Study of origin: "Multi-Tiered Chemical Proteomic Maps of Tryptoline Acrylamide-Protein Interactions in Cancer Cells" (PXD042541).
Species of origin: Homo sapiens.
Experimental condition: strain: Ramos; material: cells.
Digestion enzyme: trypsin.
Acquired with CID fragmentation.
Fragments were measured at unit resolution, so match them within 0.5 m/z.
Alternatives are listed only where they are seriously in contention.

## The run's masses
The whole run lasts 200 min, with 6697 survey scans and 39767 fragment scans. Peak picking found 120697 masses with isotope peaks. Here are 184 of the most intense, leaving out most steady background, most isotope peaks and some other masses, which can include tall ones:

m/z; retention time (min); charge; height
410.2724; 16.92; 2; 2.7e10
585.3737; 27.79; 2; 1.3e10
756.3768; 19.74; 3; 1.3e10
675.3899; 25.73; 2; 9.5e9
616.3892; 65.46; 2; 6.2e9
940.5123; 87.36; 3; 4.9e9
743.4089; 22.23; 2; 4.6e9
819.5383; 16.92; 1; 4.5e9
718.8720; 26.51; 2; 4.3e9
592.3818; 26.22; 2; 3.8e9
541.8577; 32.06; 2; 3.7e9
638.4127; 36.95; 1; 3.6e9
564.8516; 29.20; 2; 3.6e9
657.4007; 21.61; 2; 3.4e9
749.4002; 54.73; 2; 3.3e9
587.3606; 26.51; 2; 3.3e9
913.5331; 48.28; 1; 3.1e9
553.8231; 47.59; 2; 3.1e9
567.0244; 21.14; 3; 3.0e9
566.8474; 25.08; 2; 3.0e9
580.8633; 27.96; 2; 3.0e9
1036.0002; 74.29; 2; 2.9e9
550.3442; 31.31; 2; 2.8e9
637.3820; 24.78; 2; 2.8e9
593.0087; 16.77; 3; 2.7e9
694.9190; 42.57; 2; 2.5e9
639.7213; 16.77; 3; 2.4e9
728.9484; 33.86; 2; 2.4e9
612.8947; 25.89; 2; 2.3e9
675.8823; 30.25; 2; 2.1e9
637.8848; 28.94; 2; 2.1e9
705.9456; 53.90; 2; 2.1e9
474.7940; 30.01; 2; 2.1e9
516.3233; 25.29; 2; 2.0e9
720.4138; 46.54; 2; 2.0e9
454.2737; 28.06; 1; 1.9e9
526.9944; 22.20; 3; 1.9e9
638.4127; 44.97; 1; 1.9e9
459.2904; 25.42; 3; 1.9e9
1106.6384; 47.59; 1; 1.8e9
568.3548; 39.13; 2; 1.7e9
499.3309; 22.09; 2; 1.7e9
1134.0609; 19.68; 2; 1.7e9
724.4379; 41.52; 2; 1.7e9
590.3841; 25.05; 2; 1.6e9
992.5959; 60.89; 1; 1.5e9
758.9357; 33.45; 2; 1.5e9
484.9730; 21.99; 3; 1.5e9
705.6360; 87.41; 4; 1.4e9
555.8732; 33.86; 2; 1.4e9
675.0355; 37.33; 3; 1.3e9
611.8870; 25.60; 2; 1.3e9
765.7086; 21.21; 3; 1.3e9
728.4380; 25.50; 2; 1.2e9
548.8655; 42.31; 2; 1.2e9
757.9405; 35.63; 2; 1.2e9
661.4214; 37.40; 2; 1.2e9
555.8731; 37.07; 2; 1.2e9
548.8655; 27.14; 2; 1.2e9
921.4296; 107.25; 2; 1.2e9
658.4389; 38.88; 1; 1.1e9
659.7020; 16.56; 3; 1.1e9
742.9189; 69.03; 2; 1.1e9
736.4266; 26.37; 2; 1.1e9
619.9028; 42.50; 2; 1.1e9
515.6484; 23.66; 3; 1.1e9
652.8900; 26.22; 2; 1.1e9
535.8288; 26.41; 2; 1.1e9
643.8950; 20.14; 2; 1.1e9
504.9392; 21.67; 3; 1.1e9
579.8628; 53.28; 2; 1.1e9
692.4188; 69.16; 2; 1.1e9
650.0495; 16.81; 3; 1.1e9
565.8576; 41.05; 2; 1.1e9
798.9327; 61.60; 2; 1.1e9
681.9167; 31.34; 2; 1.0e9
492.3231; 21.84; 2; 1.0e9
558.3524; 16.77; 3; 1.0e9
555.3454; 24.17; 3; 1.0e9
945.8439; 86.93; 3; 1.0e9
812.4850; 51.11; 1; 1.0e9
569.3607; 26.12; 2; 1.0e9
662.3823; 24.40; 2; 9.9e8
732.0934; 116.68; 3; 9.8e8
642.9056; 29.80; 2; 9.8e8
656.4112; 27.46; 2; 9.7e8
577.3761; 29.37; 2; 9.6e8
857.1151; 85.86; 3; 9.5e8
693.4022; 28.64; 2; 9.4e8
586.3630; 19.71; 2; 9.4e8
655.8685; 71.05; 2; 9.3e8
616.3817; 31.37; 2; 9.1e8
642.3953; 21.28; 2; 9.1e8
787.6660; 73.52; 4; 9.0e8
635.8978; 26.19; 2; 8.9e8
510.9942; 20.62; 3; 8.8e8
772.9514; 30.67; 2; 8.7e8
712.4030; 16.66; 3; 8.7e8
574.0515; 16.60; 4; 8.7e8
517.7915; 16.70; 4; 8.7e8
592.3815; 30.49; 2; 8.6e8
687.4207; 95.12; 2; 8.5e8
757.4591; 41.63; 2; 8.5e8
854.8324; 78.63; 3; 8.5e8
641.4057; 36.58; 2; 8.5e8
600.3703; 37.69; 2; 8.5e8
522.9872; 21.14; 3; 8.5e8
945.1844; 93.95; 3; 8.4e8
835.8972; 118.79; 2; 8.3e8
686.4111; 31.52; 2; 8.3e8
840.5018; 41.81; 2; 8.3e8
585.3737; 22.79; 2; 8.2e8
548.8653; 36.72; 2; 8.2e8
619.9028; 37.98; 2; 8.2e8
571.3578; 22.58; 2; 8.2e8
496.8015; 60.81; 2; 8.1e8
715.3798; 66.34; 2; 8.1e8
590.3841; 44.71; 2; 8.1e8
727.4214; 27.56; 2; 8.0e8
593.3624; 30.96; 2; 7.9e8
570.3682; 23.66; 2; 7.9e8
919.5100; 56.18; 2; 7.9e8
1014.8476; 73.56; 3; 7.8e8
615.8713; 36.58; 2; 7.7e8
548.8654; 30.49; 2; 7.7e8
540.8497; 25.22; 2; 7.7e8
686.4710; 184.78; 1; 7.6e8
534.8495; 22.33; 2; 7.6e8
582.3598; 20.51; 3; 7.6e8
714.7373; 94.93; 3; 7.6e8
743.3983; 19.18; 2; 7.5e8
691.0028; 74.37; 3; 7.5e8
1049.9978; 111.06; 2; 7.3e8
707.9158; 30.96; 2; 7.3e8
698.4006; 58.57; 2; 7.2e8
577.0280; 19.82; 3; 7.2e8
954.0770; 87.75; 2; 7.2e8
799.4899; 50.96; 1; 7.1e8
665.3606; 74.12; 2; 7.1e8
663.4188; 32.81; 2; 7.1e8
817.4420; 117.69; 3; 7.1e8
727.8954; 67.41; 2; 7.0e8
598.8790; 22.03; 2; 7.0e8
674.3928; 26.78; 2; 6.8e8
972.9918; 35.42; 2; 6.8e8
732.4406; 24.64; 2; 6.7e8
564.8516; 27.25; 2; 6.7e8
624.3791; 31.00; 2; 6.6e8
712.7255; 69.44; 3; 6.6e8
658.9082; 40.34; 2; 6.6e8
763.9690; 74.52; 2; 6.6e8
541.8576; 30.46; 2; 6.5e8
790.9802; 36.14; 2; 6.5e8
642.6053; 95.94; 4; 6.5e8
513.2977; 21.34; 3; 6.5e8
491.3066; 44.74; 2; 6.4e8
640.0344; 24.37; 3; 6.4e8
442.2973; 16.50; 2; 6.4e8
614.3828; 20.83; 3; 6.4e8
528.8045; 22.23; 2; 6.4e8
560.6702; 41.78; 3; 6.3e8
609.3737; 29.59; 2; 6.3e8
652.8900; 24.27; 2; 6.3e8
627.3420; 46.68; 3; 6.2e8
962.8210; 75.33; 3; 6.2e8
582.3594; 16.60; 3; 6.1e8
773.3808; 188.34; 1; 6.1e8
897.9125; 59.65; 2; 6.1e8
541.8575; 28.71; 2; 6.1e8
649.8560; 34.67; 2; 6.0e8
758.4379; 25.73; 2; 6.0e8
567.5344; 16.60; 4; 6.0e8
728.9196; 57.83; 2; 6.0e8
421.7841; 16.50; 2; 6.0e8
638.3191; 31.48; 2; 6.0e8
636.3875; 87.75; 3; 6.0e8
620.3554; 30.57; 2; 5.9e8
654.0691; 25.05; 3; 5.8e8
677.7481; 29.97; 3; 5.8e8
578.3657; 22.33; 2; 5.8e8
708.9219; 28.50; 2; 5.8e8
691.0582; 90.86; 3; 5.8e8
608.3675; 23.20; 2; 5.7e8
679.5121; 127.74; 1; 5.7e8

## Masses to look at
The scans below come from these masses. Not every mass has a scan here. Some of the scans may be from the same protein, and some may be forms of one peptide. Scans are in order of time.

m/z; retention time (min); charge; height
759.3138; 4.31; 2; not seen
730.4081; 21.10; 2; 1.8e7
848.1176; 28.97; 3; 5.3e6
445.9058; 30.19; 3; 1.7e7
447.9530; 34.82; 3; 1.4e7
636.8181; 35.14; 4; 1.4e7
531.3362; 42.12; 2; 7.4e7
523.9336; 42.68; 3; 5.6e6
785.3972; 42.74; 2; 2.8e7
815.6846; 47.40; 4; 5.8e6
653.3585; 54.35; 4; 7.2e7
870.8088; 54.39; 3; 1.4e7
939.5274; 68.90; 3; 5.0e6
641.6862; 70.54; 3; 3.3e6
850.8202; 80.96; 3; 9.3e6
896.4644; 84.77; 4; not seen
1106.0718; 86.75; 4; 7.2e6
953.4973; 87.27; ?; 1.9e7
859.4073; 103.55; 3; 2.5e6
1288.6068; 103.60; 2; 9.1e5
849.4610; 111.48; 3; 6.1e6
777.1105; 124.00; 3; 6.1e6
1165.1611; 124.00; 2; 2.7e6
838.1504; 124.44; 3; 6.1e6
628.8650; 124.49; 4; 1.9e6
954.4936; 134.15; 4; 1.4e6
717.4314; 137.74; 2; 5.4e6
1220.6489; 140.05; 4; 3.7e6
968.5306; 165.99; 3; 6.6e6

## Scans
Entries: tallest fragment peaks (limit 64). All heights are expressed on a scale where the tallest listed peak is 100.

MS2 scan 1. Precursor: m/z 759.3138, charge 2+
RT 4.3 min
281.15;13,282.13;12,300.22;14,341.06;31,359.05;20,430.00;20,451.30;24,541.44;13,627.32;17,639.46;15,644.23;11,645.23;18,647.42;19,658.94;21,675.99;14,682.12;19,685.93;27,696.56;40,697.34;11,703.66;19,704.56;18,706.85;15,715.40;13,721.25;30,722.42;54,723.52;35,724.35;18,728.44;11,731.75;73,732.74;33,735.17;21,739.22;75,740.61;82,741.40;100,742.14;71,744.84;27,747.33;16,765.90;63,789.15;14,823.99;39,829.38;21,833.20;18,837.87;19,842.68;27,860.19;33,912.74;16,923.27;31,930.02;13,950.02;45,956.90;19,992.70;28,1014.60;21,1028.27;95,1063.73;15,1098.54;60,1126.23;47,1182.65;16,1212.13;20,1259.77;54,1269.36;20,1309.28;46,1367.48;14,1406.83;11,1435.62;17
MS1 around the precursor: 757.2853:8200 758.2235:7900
Sequence: no reliable match

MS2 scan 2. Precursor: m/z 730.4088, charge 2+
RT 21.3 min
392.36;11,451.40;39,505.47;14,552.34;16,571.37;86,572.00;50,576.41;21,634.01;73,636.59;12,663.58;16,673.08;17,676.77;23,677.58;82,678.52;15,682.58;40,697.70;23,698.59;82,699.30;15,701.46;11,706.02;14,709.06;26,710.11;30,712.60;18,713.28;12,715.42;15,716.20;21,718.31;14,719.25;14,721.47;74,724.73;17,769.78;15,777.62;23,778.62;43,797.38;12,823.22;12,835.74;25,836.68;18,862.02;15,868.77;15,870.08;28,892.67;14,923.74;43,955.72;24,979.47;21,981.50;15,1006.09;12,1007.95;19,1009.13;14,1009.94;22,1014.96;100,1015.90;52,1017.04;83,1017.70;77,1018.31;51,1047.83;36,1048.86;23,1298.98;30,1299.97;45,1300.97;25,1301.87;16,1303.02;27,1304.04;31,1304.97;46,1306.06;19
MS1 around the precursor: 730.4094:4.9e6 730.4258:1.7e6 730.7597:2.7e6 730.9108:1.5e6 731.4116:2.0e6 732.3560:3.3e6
Sequence: (tmtpro)-SISADC(cam)AK(tmtpro) (90%)
Source protein: A-kinase anchor protein 13 (AKAP13, Q12802)
Fragment ions:
451.40	y1
682.58	y3
797.38	y4
868.77	y5
955.72	y6
392.36	b1
505.47	b2
663.58	b4
778.62	b5
721.47	parent-H2O++

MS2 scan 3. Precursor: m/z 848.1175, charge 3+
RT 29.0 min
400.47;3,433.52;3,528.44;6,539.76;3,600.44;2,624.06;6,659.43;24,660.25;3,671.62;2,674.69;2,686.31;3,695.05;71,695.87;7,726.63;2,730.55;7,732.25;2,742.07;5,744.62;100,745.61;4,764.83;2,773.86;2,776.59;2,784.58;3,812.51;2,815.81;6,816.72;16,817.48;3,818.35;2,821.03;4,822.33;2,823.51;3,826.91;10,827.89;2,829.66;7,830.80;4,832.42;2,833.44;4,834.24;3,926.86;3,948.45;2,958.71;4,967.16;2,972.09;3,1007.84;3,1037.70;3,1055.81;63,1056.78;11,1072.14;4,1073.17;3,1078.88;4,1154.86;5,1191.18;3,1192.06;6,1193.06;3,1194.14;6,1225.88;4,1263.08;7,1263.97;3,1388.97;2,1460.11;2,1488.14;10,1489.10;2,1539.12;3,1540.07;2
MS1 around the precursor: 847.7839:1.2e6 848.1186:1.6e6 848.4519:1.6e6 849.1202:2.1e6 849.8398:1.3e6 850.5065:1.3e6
Sequence: (tmtpro)-RFSQGPTPAAAVPEGTAAEGAPR (99%)
Source protein: tRNA-dihydrouridine(47) synthase [NAD(P)(+)]-like (DUS3L, Q96G46)
Fragment ions:
400.47	y4
671.62	y7
829.66	y9
958.71	y10
1055.81	y11
528.44	y11++
1154.86	y12
1225.88	y13
832.42	y18++
1078.88	b7
624.06	b9++
659.43	b10++
1388.97	b11
695.05	b11++
1488.14	b12
744.62	b12++
1007.84	b18++
1037.70	y11-H2O
433.52	a1
830.80	y9 M+1
1056.78	y11 M+1
1489.10	b12 M+1

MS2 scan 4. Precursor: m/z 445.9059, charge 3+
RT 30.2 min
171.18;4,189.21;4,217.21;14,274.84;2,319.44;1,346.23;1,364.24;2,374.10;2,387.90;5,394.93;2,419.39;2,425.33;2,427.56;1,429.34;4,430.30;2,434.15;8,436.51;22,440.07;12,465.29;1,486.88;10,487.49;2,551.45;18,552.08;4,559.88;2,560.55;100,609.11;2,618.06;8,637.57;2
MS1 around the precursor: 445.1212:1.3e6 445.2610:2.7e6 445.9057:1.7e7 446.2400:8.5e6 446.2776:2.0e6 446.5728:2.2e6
Sequence: TDFTPHWK(tmtpro) (99%)
Source protein: Transcriptional repressor p66-beta (GATAD2B, Q8WXI9)
Fragment ions:
387.90	y3++
436.51	y4++
486.88	y5++
560.55	y6++
618.06	y7++
217.21	b2
551.45	y6-H2O++
189.21	a2
434.15	b7-H2O++ or y1-NH3
440.07	parent-H2O+++

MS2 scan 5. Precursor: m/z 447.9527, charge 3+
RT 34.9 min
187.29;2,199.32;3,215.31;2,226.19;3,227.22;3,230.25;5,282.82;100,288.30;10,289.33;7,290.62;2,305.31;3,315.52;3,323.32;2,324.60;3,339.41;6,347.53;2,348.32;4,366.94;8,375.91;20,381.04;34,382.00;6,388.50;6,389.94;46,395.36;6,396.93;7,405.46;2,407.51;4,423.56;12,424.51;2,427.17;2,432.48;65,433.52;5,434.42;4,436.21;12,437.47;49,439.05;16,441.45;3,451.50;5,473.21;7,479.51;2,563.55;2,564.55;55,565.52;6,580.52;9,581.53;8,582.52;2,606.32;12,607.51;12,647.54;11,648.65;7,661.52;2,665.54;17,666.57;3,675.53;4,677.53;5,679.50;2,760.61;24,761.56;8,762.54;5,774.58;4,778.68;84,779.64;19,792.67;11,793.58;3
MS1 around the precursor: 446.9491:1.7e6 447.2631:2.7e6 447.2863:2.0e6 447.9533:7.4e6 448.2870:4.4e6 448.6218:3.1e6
Sequence: (tmtpro)-AMTGLIK(tmtpro) (40%) / (tmtpro)-GMTALLK(tmtpro) (10%) / LDHVVTIIK(tmtpro) (5%)
More than one sequence is compatible with the scan.
Fragment ions (best match):
451.50	y1
564.55	y2
282.82	y2++
677.53	y3
665.54	b4
778.68	b5
389.94	b5++
647.54	b4-H2O
760.61	b5-H2O
381.04	b5-H2O++
437.47	b6-H2O++
479.51	a2
580.52	a3
565.52	y2 M+1
666.57	b4 M+1
761.56	b5-H2O M+1
779.64	b5 M+1

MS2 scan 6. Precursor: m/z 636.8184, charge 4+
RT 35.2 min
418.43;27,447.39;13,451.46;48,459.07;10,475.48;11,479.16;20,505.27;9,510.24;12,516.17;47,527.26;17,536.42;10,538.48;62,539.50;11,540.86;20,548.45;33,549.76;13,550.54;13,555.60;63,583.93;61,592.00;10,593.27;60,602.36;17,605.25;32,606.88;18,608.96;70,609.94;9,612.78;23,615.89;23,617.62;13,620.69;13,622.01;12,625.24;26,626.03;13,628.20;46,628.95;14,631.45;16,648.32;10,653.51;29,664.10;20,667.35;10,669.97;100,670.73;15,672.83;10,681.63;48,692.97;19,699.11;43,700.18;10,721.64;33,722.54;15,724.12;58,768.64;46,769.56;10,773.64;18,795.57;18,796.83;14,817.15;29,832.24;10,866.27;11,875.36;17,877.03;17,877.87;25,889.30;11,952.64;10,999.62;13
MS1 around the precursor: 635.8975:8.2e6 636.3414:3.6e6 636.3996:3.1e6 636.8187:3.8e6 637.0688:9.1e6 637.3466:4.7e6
Sequence: (tmtpro)-LGMDYDGRPHC(cam)GLDDSK(tmtpro) (99%)
Source protein: 3'-5' exoribonuclease 1 (ERI1, Q8IV48)
Fragment ions:
451.46	y1
538.48	y2
653.51	y3
768.64	y4
773.64	y11++
516.17	y11+++
608.96	y13+++
418.43	b1
475.48	b2
721.64	b4
999.62	b6
606.88	b8++
724.12	b10++
555.60	b12+++
889.30	b13++
593.27	b13+++
669.97	b15+++
699.11	b16+++
539.50	y2 M+1
722.54	b4 M+1
769.56	y4 M+1

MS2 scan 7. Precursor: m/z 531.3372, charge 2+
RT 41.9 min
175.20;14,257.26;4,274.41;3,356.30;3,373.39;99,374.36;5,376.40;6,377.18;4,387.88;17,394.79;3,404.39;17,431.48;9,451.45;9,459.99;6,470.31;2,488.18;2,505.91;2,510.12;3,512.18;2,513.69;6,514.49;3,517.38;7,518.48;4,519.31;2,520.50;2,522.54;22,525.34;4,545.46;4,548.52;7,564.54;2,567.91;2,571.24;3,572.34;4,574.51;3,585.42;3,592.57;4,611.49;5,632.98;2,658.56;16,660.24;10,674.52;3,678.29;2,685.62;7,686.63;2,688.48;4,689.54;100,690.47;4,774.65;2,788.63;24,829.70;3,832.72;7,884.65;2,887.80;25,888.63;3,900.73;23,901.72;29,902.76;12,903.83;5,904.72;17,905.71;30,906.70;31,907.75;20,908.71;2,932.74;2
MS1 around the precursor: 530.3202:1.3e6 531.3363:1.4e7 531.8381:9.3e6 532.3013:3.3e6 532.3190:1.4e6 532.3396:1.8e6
Sequence: (tmtpro)-VLGDVVR (99%)
Source protein: A-kinase anchor protein 13 (AKAP13, Q12802)
Fragment ions:
175.20	y1
274.41	y2
373.39	y3
545.46	y5
658.56	y6
404.39	b1
574.51	b3
689.54	b4
788.63	b5
887.80	b6
257.26	y2-NH3
356.30	y3-NH3
470.31	y4-H2O
376.40	a1
522.54	parent-H2O++
374.36	y3 M+1
690.47	b4 M+1
888.63	b6 M+1

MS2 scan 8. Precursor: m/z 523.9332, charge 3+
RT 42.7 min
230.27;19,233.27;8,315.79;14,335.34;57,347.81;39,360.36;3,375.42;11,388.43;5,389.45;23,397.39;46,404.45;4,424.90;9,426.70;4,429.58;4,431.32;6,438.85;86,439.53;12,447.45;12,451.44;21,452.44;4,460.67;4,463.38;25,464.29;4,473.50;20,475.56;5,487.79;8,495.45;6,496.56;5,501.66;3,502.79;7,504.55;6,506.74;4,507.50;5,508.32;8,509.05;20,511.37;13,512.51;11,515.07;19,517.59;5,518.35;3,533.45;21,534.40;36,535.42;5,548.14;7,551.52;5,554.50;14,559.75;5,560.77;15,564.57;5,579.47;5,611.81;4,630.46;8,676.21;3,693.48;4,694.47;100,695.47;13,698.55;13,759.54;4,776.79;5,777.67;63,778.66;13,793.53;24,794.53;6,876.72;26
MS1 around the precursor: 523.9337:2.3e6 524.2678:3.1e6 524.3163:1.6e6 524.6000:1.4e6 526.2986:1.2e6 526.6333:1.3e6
Sequence: (tmtpro)-VEPFVC(cam)AQC(cam)R (99%)
Source protein: Transcriptional repressor p66-beta (GATAD2B, Q8WXI9)
Fragment ions:
335.34	y2
463.38	y3
534.40	y4
694.47	y5
347.81	y5++
793.53	y6
397.39	y6++
404.45	b1
533.45	b2
630.46	b3
777.67	b4
876.72	b5
438.85	b5++
554.50	b7++
698.55	b9++
464.29	y3 M+1
535.42	y4 M+1
695.47	y5 M+1
778.66	b4 M+1
794.53	y6 M+1

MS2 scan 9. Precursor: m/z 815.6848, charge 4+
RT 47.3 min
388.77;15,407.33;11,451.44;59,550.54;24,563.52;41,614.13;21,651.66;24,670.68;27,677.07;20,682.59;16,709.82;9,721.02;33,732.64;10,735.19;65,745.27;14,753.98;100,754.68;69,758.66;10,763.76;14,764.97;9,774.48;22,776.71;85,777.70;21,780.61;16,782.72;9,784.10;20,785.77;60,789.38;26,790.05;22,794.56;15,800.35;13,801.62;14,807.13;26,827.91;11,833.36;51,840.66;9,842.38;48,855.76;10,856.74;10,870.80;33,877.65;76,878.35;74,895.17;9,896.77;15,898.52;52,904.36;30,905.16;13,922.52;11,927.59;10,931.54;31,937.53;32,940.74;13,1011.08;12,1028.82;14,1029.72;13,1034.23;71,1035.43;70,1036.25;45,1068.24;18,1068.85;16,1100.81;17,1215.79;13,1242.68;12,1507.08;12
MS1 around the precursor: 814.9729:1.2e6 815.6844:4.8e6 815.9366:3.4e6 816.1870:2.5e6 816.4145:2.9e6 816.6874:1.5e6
Sequence: (tmtpro)-K(tmtpro)VSSDTLETIAPGHDC(cam)C(cam)ETVK(tmtpro) (99%)
Source protein: A-kinase anchor protein 13 (AKAP13, Q12802)
Fragment ions:
451.44	y1
550.54	y2
651.66	y3
780.61	y4
940.74	y5
1100.81	y6
1215.79	y7
753.98	y10++
789.38	y11++
896.77	y13++
1068.24	y16++
563.52	b5++
614.13	b6++
670.68	b7++
735.19	b8++
785.77	b9++
842.38	b10++
877.65	b11++
721.02	b15+++
870.80	b18+++
904.36	b19+++
937.53	b20+++
922.52	y5-H2O

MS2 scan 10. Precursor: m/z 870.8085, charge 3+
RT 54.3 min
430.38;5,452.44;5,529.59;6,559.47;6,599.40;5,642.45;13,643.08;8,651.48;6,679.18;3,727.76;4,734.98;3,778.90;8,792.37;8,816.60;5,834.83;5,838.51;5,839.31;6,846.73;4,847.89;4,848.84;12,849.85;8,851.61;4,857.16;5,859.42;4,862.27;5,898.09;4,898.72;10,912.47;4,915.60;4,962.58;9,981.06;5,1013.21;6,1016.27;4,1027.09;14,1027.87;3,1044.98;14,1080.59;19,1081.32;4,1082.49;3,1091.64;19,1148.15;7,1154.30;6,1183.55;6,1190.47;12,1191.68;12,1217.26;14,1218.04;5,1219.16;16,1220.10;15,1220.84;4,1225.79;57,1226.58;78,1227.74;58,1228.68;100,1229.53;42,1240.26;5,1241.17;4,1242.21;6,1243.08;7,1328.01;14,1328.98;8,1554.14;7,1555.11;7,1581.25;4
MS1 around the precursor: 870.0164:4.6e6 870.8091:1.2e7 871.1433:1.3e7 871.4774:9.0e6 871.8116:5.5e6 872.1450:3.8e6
Sequence: (tmtpro)-FAGAHLRPEGQNLVQEELAAR (99%)
Source protein: tRNA-dihydrouridine(47) synthase [NAD(P)(+)]-like (DUS3L, Q96G46)
Fragment ions:
430.38	y4
559.47	y5
816.60	y7
915.60	y8
1016.27	y18++
1044.98	y19++
452.44	b1
651.48	b4
642.45	b9++
734.98	b11++
848.84	b13++
898.09	b14++

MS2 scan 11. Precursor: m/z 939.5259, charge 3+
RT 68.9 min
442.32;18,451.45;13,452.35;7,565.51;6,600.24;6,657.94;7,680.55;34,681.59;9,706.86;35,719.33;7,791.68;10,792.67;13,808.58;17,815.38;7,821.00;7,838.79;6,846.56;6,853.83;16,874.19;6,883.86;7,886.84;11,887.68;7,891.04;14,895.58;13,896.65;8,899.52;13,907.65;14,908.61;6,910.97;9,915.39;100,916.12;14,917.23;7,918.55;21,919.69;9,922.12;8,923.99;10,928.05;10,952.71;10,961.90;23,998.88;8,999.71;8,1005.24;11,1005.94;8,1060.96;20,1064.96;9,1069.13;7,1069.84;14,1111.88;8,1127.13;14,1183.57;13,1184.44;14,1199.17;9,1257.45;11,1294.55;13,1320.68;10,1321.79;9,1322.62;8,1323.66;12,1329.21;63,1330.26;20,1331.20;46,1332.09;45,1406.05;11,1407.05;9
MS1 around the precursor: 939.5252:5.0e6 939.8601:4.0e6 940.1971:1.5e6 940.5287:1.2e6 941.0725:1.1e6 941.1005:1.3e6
Sequence: (tmtpro)-FLDQSGPPSGDVNSLDK(tmtpro)K(tmtpro) (99%)
Source protein: A-kinase anchor protein 13 (AKAP13, Q12802)
Fragment ions:
451.45	y1
883.86	y2
998.88	y3
1111.88	y4
600.24	y5++
706.86	y7++
792.67	y9++
961.90	y13++
1005.24	y14++
1069.13	y15++
565.51	b2
680.55	b3
808.58	b4
895.58	b5
853.83	b14++
952.71	b6 or y13-H2O++
1183.57	y17++ or b17++
681.59	b3 M+1
896.65	b5 M+1

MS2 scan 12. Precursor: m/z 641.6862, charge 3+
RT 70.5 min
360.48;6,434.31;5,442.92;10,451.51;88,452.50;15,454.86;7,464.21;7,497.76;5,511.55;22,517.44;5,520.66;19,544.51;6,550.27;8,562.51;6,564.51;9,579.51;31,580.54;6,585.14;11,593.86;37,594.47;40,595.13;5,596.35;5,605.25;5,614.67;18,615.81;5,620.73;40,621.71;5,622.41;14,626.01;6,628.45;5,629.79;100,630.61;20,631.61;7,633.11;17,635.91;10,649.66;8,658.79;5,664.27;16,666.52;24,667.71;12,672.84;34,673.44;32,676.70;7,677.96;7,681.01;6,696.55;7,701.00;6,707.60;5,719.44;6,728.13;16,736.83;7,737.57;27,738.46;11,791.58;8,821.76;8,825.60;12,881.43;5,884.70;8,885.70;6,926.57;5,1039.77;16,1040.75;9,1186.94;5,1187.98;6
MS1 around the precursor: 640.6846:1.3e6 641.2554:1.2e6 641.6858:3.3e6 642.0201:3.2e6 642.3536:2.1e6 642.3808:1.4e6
Sequence: (tmtpro)-DYLETLM(ox)ASQK(tmtpro) (99%)
Source protein: tRNA-dihydrouridine(47) synthase [NAD(P)(+)]-like (DUS3L, Q96G46)
Fragment ions:
451.51	y1
579.51	y2
666.52	y3
737.57	y4
884.70	y5
442.92	y5++
614.67	y8++
696.55	b3
825.60	b4
926.57	b5
1039.77	b6
520.66	b6++
593.86	b7++
629.79	b8++
672.84	b9++
562.51	y2-NH3
454.86	b5-H2O++
511.55	b6-H2O++
585.14	b7-H2O++
620.73	b8-H2O++
728.13	b10-H2O++
635.91	parent-H2O+++
452.50	y1 M+1
580.54	y2 M+1
667.71	y3 M+1
738.46	y4 M+1
1040.75	b6 M+1

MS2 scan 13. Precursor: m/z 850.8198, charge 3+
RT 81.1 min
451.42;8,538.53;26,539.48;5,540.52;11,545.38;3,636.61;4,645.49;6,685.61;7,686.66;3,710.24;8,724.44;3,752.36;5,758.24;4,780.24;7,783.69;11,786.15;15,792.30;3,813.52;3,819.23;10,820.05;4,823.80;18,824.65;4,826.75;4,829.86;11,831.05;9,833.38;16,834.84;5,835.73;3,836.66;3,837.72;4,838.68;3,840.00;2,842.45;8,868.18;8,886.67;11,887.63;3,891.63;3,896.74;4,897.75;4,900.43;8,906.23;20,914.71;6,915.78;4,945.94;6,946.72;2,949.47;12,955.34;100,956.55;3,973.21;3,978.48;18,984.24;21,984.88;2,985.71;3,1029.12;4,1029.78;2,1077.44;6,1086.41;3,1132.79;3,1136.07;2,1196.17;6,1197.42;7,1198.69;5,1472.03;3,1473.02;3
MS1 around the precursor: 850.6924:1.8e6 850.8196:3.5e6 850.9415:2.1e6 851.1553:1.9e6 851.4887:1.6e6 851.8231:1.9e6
Sequence: (tmtpro)-K(tmtpro)LTQPIEFVPEDEIQR (90%)
Source protein: RNA-binding protein 41 (RBM41, Q96IZ5)
Fragment ions:
545.38	y4
886.67	y7
540.52	b4++
710.24	b7++
783.69	b8++
833.38	b9++ or b2-NH3
887.63	y7 M+1

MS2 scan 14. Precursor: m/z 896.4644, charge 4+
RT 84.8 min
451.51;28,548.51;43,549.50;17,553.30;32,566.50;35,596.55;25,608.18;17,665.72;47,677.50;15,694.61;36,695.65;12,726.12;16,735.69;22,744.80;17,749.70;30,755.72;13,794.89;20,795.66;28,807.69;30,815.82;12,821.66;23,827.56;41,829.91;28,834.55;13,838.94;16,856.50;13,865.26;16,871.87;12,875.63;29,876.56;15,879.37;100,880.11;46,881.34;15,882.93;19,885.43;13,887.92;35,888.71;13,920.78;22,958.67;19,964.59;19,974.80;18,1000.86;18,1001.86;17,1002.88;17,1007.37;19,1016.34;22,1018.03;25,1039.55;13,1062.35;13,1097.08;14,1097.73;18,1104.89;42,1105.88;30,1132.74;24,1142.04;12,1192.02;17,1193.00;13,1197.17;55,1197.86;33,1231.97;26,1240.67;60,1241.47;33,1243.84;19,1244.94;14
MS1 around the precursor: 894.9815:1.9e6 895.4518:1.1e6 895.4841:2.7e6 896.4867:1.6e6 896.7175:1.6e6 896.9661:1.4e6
Sequence: (tmtpro)-GEPFASHSLVSATSVGDSGTAESPSLLQDK(tmtpro) (90%)
Source protein: RNA-binding protein 41 (RBM41, Q96IZ5)
Fragment ions:
451.51	y1
566.50	y2
694.61	y3
807.69	y4
920.78	y5
1104.89	y7
553.30	y7++
596.55	y8++
665.72	b10++
744.80	b12++
887.92	b15++
548.51	y2-H2O
677.50	y3-NH3
875.63	b6-H2O
879.37	b15-H2O++
735.69	b4 or b12-H2O++
695.65	y3 M+1
876.56	b6-H2O M+1
1105.88	y7 M+1

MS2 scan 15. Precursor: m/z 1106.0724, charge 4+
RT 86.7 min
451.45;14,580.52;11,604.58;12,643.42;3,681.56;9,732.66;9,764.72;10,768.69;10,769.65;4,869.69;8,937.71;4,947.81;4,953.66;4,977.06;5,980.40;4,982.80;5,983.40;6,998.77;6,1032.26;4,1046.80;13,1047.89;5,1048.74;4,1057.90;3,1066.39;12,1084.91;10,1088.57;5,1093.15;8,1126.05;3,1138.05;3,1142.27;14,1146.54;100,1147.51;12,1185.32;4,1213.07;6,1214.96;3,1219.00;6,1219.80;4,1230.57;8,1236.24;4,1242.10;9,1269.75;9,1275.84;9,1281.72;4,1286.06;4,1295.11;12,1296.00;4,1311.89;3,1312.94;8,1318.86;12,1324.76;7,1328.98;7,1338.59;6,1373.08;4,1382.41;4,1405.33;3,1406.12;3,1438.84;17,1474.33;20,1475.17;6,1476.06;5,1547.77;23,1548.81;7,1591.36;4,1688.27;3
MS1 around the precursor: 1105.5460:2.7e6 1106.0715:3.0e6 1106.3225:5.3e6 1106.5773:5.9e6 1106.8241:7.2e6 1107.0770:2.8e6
Sequence: (tmtpro)-ISVPNC(cam)APAASSLDGNK(tmtpro)PAESSLAFSNEETSTEK(tmtpro) (99%)
Source protein: A-kinase anchor protein 13 (AKAP13, Q12802)
Fragment ions:
451.45	y1
580.52	y2
681.56	y3
768.69	y4
869.69	y5
998.77	y6
1066.39	y17++
604.58	b3
1046.80	b7
1214.96	b9
1146.54	b17++
1230.57	b19++
1295.11	b20++
1338.59	b21++
1547.77	b25++
1311.89	y9-NH3
769.65	y4 M+1
1047.89	b7 M+1

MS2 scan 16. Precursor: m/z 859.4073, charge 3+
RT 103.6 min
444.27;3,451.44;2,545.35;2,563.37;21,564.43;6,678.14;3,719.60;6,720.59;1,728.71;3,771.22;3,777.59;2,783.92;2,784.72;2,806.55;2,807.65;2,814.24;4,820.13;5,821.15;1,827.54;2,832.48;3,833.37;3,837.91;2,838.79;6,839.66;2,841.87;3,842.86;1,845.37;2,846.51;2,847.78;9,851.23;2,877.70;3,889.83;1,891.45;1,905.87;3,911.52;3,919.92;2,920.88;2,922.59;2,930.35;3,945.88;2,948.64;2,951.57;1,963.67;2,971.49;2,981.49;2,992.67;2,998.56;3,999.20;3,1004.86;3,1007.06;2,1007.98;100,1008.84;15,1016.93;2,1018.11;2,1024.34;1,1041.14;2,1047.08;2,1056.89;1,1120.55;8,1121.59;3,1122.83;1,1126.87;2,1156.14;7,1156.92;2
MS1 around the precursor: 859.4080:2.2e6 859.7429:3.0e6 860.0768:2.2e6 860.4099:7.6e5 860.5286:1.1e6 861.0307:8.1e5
Sequence: (tmtpro)-GWTQWYDLTEDGTRPQAM(ox)T (99%)
Source protein: Extended synaptotagmin-2 (ESYT2, A0FGR8)
Fragment ions:
563.37	y5
877.70	y8
1007.98	b14++
564.43	y5 M+1

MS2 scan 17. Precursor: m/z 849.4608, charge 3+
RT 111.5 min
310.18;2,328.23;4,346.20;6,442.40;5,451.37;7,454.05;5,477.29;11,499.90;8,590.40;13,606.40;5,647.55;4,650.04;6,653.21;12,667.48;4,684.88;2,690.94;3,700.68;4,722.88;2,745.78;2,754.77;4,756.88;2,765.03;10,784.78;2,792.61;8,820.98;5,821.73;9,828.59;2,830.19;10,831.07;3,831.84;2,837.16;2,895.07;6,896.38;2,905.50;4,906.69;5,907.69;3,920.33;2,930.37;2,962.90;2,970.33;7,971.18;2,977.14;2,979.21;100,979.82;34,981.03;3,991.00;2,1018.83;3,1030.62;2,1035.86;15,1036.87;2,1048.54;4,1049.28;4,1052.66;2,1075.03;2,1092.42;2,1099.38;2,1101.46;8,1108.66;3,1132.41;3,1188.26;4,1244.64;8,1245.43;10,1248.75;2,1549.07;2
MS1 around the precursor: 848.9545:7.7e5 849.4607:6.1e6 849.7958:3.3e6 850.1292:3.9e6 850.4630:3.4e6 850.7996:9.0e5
Sequence: (ac)-SSEMLPAFIETSNVDK(tmtpro)K(tmtpro) (99%)
Source protein: tRNA methyltransferase 10 homolog A (TRMT10A, Q8TBZ6)
Fragment ions:
451.37	y1
442.40	y2++
499.90	y3++
650.04	y6++
700.68	y7++
765.03	y8++
821.73	y9++
895.07	y10++
979.21	y12++
653.21	y12+++
1035.86	y13++
1101.46	y14++
346.20	b3
477.29	b4
590.40	b5
905.50	b8
1248.75	b11
1048.54	b16++
328.23	b3-H2O

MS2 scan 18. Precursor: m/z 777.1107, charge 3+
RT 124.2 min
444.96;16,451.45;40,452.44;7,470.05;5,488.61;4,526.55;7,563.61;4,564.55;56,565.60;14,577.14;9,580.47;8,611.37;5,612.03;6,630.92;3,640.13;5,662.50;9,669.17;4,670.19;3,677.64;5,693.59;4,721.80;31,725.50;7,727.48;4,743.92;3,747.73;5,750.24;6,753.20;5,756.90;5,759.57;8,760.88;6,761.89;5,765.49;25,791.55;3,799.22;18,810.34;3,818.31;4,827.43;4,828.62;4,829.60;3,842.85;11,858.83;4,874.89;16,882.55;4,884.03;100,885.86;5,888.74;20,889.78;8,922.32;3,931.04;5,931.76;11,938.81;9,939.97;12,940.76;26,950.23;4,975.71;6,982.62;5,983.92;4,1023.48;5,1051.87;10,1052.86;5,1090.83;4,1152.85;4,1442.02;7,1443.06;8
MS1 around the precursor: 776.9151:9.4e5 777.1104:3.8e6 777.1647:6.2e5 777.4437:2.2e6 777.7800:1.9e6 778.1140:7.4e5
Sequence: (tmtpro)-EDLIYLTSDSPNILK(tmtpro) (99%)
Source protein: tRNA methyltransferase 10 homolog A (TRMT10A, Q8TBZ6)
Fragment ions:
451.45	y1
564.55	y2
677.64	y3
888.74	y5
444.96	y5++
975.71	y6
1090.83	y7
640.13	y9++
662.50	b3
938.81	b5
1051.87	b6
1152.85	b7
577.14	b7++
1442.02	b10
721.80	b10++
874.89	b13-H2O++
452.44	y1 M+1
565.60	y2 M+1
889.78	y5 M+1
1052.86	b6 M+1
1443.06	b10 M+1

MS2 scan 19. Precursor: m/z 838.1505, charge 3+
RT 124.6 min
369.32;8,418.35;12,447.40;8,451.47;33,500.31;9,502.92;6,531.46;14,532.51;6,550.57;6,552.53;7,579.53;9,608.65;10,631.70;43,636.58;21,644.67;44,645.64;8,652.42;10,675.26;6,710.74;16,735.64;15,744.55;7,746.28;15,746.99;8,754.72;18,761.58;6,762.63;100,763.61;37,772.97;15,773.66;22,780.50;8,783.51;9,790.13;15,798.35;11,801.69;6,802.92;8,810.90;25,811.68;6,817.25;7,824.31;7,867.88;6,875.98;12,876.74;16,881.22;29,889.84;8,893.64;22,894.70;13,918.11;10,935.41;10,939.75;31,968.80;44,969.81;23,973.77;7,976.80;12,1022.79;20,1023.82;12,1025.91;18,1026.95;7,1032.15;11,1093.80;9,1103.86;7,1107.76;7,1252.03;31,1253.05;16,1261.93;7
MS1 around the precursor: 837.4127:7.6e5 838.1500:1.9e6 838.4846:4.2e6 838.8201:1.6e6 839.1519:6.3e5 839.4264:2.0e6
Sequence: (tmtpro)-IILPVQGPEPAAEMPDVK(tmtpro) (99%)
Source protein: A-kinase anchor protein 13 (AKAP13, Q12802)
Fragment ions:
451.47	y1
550.57	y2
762.63	y4
893.64	y5
447.40	y5++
1022.79	y6
1093.80	y7
1261.93	y9
631.70	y9++
772.97	y12++
935.41	y15++
418.35	b1
531.46	b2
644.67	b3
968.80	b6
1025.91	b7
1252.03	b9
675.26	b10++
710.74	b11++
746.28	b12++
810.90	b13++
735.64	y11-H2O++
801.69	b13-H2O++
645.64	b3 M+1
763.61	y4 M+1
894.70	y5 M+1
969.81	b6 M+1
1023.82	y6 M+1
1026.95	b7 M+1
1253.05	b9 M+1

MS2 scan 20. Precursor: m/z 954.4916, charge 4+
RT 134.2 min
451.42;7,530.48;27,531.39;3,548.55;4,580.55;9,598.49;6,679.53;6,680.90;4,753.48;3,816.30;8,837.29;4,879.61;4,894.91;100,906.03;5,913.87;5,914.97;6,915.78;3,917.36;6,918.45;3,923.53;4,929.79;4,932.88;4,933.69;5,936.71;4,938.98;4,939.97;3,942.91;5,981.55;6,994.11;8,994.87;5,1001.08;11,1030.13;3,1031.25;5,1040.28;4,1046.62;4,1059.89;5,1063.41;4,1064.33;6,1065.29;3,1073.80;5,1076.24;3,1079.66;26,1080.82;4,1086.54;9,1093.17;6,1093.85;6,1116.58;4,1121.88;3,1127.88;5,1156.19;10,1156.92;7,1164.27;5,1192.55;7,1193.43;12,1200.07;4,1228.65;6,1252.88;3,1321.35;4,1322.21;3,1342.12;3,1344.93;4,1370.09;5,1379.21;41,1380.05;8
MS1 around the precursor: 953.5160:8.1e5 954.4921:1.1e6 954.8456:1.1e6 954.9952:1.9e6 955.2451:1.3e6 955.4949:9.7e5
Sequence: (tmtpro)-TSYVDETLFGSPAGTRPTPPDFDPPWVEK(tmtpro) (90%)
Source protein: RBPJ-interacting and tubulin-associated protein 1 (RITA1, Q96K30)
Fragment ions:
451.42	y1
580.55	y2
679.53	y3
530.48	y6++
816.30	y11++
1156.19	y18++
994.11	b16++
1093.17	b18++
1321.35	b22++
981.55	b6-H2O

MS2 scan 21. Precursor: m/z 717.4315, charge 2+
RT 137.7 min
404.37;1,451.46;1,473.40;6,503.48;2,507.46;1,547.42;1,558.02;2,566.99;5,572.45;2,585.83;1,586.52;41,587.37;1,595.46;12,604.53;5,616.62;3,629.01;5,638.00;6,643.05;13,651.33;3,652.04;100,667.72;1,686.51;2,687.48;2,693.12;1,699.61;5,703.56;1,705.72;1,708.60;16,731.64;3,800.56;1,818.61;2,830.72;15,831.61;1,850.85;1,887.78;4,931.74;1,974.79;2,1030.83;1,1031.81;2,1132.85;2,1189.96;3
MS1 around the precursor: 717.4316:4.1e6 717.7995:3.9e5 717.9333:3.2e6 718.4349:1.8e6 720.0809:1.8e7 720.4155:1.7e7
Sequence: (tmtpro)-VVLDVGSGTGIL (99%)
Source protein: Protein arginine N-methyltransferase 1 (PRMT1, Q99873) (or a close relative)
Fragment ions:
604.53	y7
503.48	b2
616.62	b3
731.64	b4
830.72	b5
887.78	b6
974.79	b7
1031.81	b8
1132.85	b9
1189.96	b10
586.52	y7-H2O
708.60	parent-H2O++
587.37	y7-H2O M+1
831.61	b5 M+1

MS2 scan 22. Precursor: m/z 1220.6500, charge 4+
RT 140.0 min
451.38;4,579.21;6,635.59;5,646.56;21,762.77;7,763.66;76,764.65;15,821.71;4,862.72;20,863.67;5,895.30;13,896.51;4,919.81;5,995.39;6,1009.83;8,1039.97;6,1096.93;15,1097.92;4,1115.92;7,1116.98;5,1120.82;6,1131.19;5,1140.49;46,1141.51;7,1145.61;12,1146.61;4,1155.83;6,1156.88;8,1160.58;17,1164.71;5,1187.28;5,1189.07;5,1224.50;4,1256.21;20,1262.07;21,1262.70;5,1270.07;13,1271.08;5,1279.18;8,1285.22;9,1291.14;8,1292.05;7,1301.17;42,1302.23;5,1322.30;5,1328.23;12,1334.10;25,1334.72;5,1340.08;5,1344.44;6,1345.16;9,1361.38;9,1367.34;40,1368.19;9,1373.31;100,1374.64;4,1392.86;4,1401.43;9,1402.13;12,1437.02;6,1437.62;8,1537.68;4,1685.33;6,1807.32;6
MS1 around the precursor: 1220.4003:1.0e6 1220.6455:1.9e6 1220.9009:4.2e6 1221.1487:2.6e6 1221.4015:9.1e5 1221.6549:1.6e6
Sequence: (tmtpro)-ELVPDQAVISDSTFSLANSPGSESVTK(tmtpro)DDALSFVPSQK(tmtpro) as its M+1 isotope (75%) / (tmtpro)-ELVPDQAVISDSTFSLAN(deam)SPGSESVTK(tmtpro)DDALSFVPSQK(tmtpro) (10%)
Either deamidation, or the instrument picked a heavier isotope.
Source protein: A-kinase anchor protein 13 (AKAP13, Q12802)
Fragment ions (best match):
451.38	y1
763.66	y4
862.72	y5
1009.83	y6
1096.93	y7
1115.92	y15++
1301.17	y19++
1344.44	y20++
1401.43	y21++
1437.02	y22++
646.56	b3
1156.88	b8
1270.07	b9
1140.49	b19++
1685.33	b27++
764.65	y4 M+1
863.67	y5 M+1
1097.92	y7 M+1
1271.08	b9 M+1

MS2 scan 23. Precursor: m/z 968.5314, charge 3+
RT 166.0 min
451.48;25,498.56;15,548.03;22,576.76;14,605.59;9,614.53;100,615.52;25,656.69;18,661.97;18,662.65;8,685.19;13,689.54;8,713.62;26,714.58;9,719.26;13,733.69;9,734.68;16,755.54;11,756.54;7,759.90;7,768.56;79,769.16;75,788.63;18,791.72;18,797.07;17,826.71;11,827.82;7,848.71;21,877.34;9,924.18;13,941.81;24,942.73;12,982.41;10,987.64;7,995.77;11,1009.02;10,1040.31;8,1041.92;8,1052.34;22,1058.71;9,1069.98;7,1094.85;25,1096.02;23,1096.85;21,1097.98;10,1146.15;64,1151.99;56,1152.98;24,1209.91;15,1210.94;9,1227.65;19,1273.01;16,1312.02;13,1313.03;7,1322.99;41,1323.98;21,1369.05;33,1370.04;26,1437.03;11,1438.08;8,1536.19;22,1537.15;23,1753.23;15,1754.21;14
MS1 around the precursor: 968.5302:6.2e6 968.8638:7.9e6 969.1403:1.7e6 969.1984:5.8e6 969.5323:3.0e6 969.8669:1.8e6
Sequence: (tmtpro)-TVEVDFVDINVGC(cam)PIDLVYK(tmtpro) (99%)
Source protein: tRNA-dihydrouridine(47) synthase [NAD(P)(+)]-like (DUS3L, Q96G46)
Fragment ions:
451.48	y1
614.53	y2
713.62	y3
826.71	y4
941.81	y5
1151.99	y7
576.76	y7++
1312.02	y8
656.69	y8++
1369.05	y9
685.19	y9++
734.68	y10++
791.72	y11++
733.69	b4
848.71	b5
995.77	b6
1094.85	b7
1209.91	b8
1322.99	b9
1437.03	b10
719.26	b10++
1536.19	b11
768.56	b11++
797.07	b12++
1753.23	b13
877.34	b13++
982.41	b15++
759.90	b11-H2O++
615.52	y2 M+1
714.58	y3 M+1
827.82	y4 M+1
942.73	y5 M+1
1152.98	y7 M+1
1210.94	b8 M+1
1313.03	y8 M+1
1323.98	b9 M+1
1370.04	y9 M+1
1438.08	b10 M+1
1537.15	b11 M+1
1754.21	b13 M+1

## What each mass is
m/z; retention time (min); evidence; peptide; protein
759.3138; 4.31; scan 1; unknown; -
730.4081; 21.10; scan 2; (tmtpro)-SISADC(cam)AK(tmtpro); AKAP13
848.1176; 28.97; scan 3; (tmtpro)-RFSQGPTPAAAVPEGTAAEGAPR; DUS3L
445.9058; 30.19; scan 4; TDFTPHWK(tmtpro); GATAD2B
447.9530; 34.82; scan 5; (tmtpro)-AMTGLIK(tmtpro) (only a guess); -
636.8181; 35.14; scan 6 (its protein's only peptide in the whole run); (tmtpro)-LGMDYDGRPHC(cam)GLDDSK(tmtpro); ERI1 (rests on one peptide)
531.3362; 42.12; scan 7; (tmtpro)-VLGDVVR; AKAP13
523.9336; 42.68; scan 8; (tmtpro)-VEPFVC(cam)AQC(cam)R; GATAD2B
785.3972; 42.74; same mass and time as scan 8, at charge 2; (tmtpro)-VEPFVC(cam)AQC(cam)R; GATAD2B
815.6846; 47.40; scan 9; (tmtpro)-K(tmtpro)VSSDTLETIAPGHDC(cam)C(cam)ETVK(tmtpro); AKAP13
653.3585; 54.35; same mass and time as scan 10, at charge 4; (tmtpro)-FAGAHLRPEGQNLVQEELAAR; DUS3L
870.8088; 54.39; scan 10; (tmtpro)-FAGAHLRPEGQNLVQEELAAR; DUS3L
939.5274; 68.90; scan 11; (tmtpro)-FLDQSGPPSGDVNSLDK(tmtpro)K(tmtpro); AKAP13
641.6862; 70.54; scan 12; (tmtpro)-DYLETLM(ox)ASQK(tmtpro); DUS3L
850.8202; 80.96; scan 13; (tmtpro)-K(tmtpro)LTQPIEFVPEDEIQR; RBM41
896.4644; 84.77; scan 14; (tmtpro)-GEPFASHSLVSATSVGDSGTAESPSLLQDK(tmtpro); RBM41
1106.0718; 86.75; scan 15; (tmtpro)-ISVPNC(cam)APAASSLDGNK(tmtpro)PAESSLAFSNEETSTEK(tmtpro); AKAP13
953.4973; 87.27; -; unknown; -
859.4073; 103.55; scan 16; (tmtpro)-GWTQWYDLTEDGTRPQAM(ox)T; ESYT2
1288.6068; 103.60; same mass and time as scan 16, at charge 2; (tmtpro)-GWTQWYDLTEDGTRPQAM(ox)T; ESYT2
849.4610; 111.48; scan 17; (ac)-SSEMLPAFIETSNVDK(tmtpro)K(tmtpro); TRMT10A
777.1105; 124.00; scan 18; (tmtpro)-EDLIYLTSDSPNILK(tmtpro); TRMT10A
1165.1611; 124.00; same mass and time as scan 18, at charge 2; (tmtpro)-EDLIYLTSDSPNILK(tmtpro); TRMT10A
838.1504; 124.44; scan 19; (tmtpro)-IILPVQGPEPAAEMPDVK(tmtpro); AKAP13
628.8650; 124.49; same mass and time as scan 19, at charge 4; (tmtpro)-IILPVQGPEPAAEMPDVK(tmtpro); AKAP13
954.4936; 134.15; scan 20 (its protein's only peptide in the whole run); (tmtpro)-TSYVDETLFGSPAGTRPTPPDFDPPWVEK(tmtpro); RITA1 (rests on one peptide)
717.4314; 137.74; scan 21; (tmtpro)-VVLDVGSGTGIL; PRMT1 (or a close relative)
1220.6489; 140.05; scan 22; (tmtpro)-ELVPDQAVISDSTFSLANSPGSESVTK(tmtpro)DDALSFVPSQK(tmtpro) as its M+1 isotope (uncertain); AKAP13
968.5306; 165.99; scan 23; (tmtpro)-TVEVDFVDINVGC(cam)PIDLVYK(tmtpro); DUS3L

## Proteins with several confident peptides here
- Scans 2, 7, 9, 11, 15, 19 and 22: 7 peptides of A-kinase anchor protein 13 (AKAP13, Q12802). These scans cover residues 49-69, 118-135, 531-564, 772-809, 967-974, 1335-1352 and 1586-1592 of its 2813 residues.
- Scans 3, 10, 12 and 23: 4 peptides of tRNA-dihydrouridine(47) synthase [NAD(P)(+)]-like (DUS3L, Q96G46). These scans cover residues 179-199, 234-256, 384-403 and 609-619 of its 650 residues.
- Scans 4 and 8: 2 peptides of Transcriptional repressor p66-beta (GATAD2B, Q8WXI9). These scans cover residues 415-432 of its 593 residues.
- Scans 13 and 14: 2 peptides of RNA-binding protein 41 (RBM41, Q96IZ5). These scans cover residues 210-239 and 270-285 of its 413 residues.
- Scans 17 and 18: 2 peptides of tRNA methyltransferase 10 homolog A (TRMT10A, Q8TBZ6). These scans cover residues 2-18 and 181-195 of its 339 residues.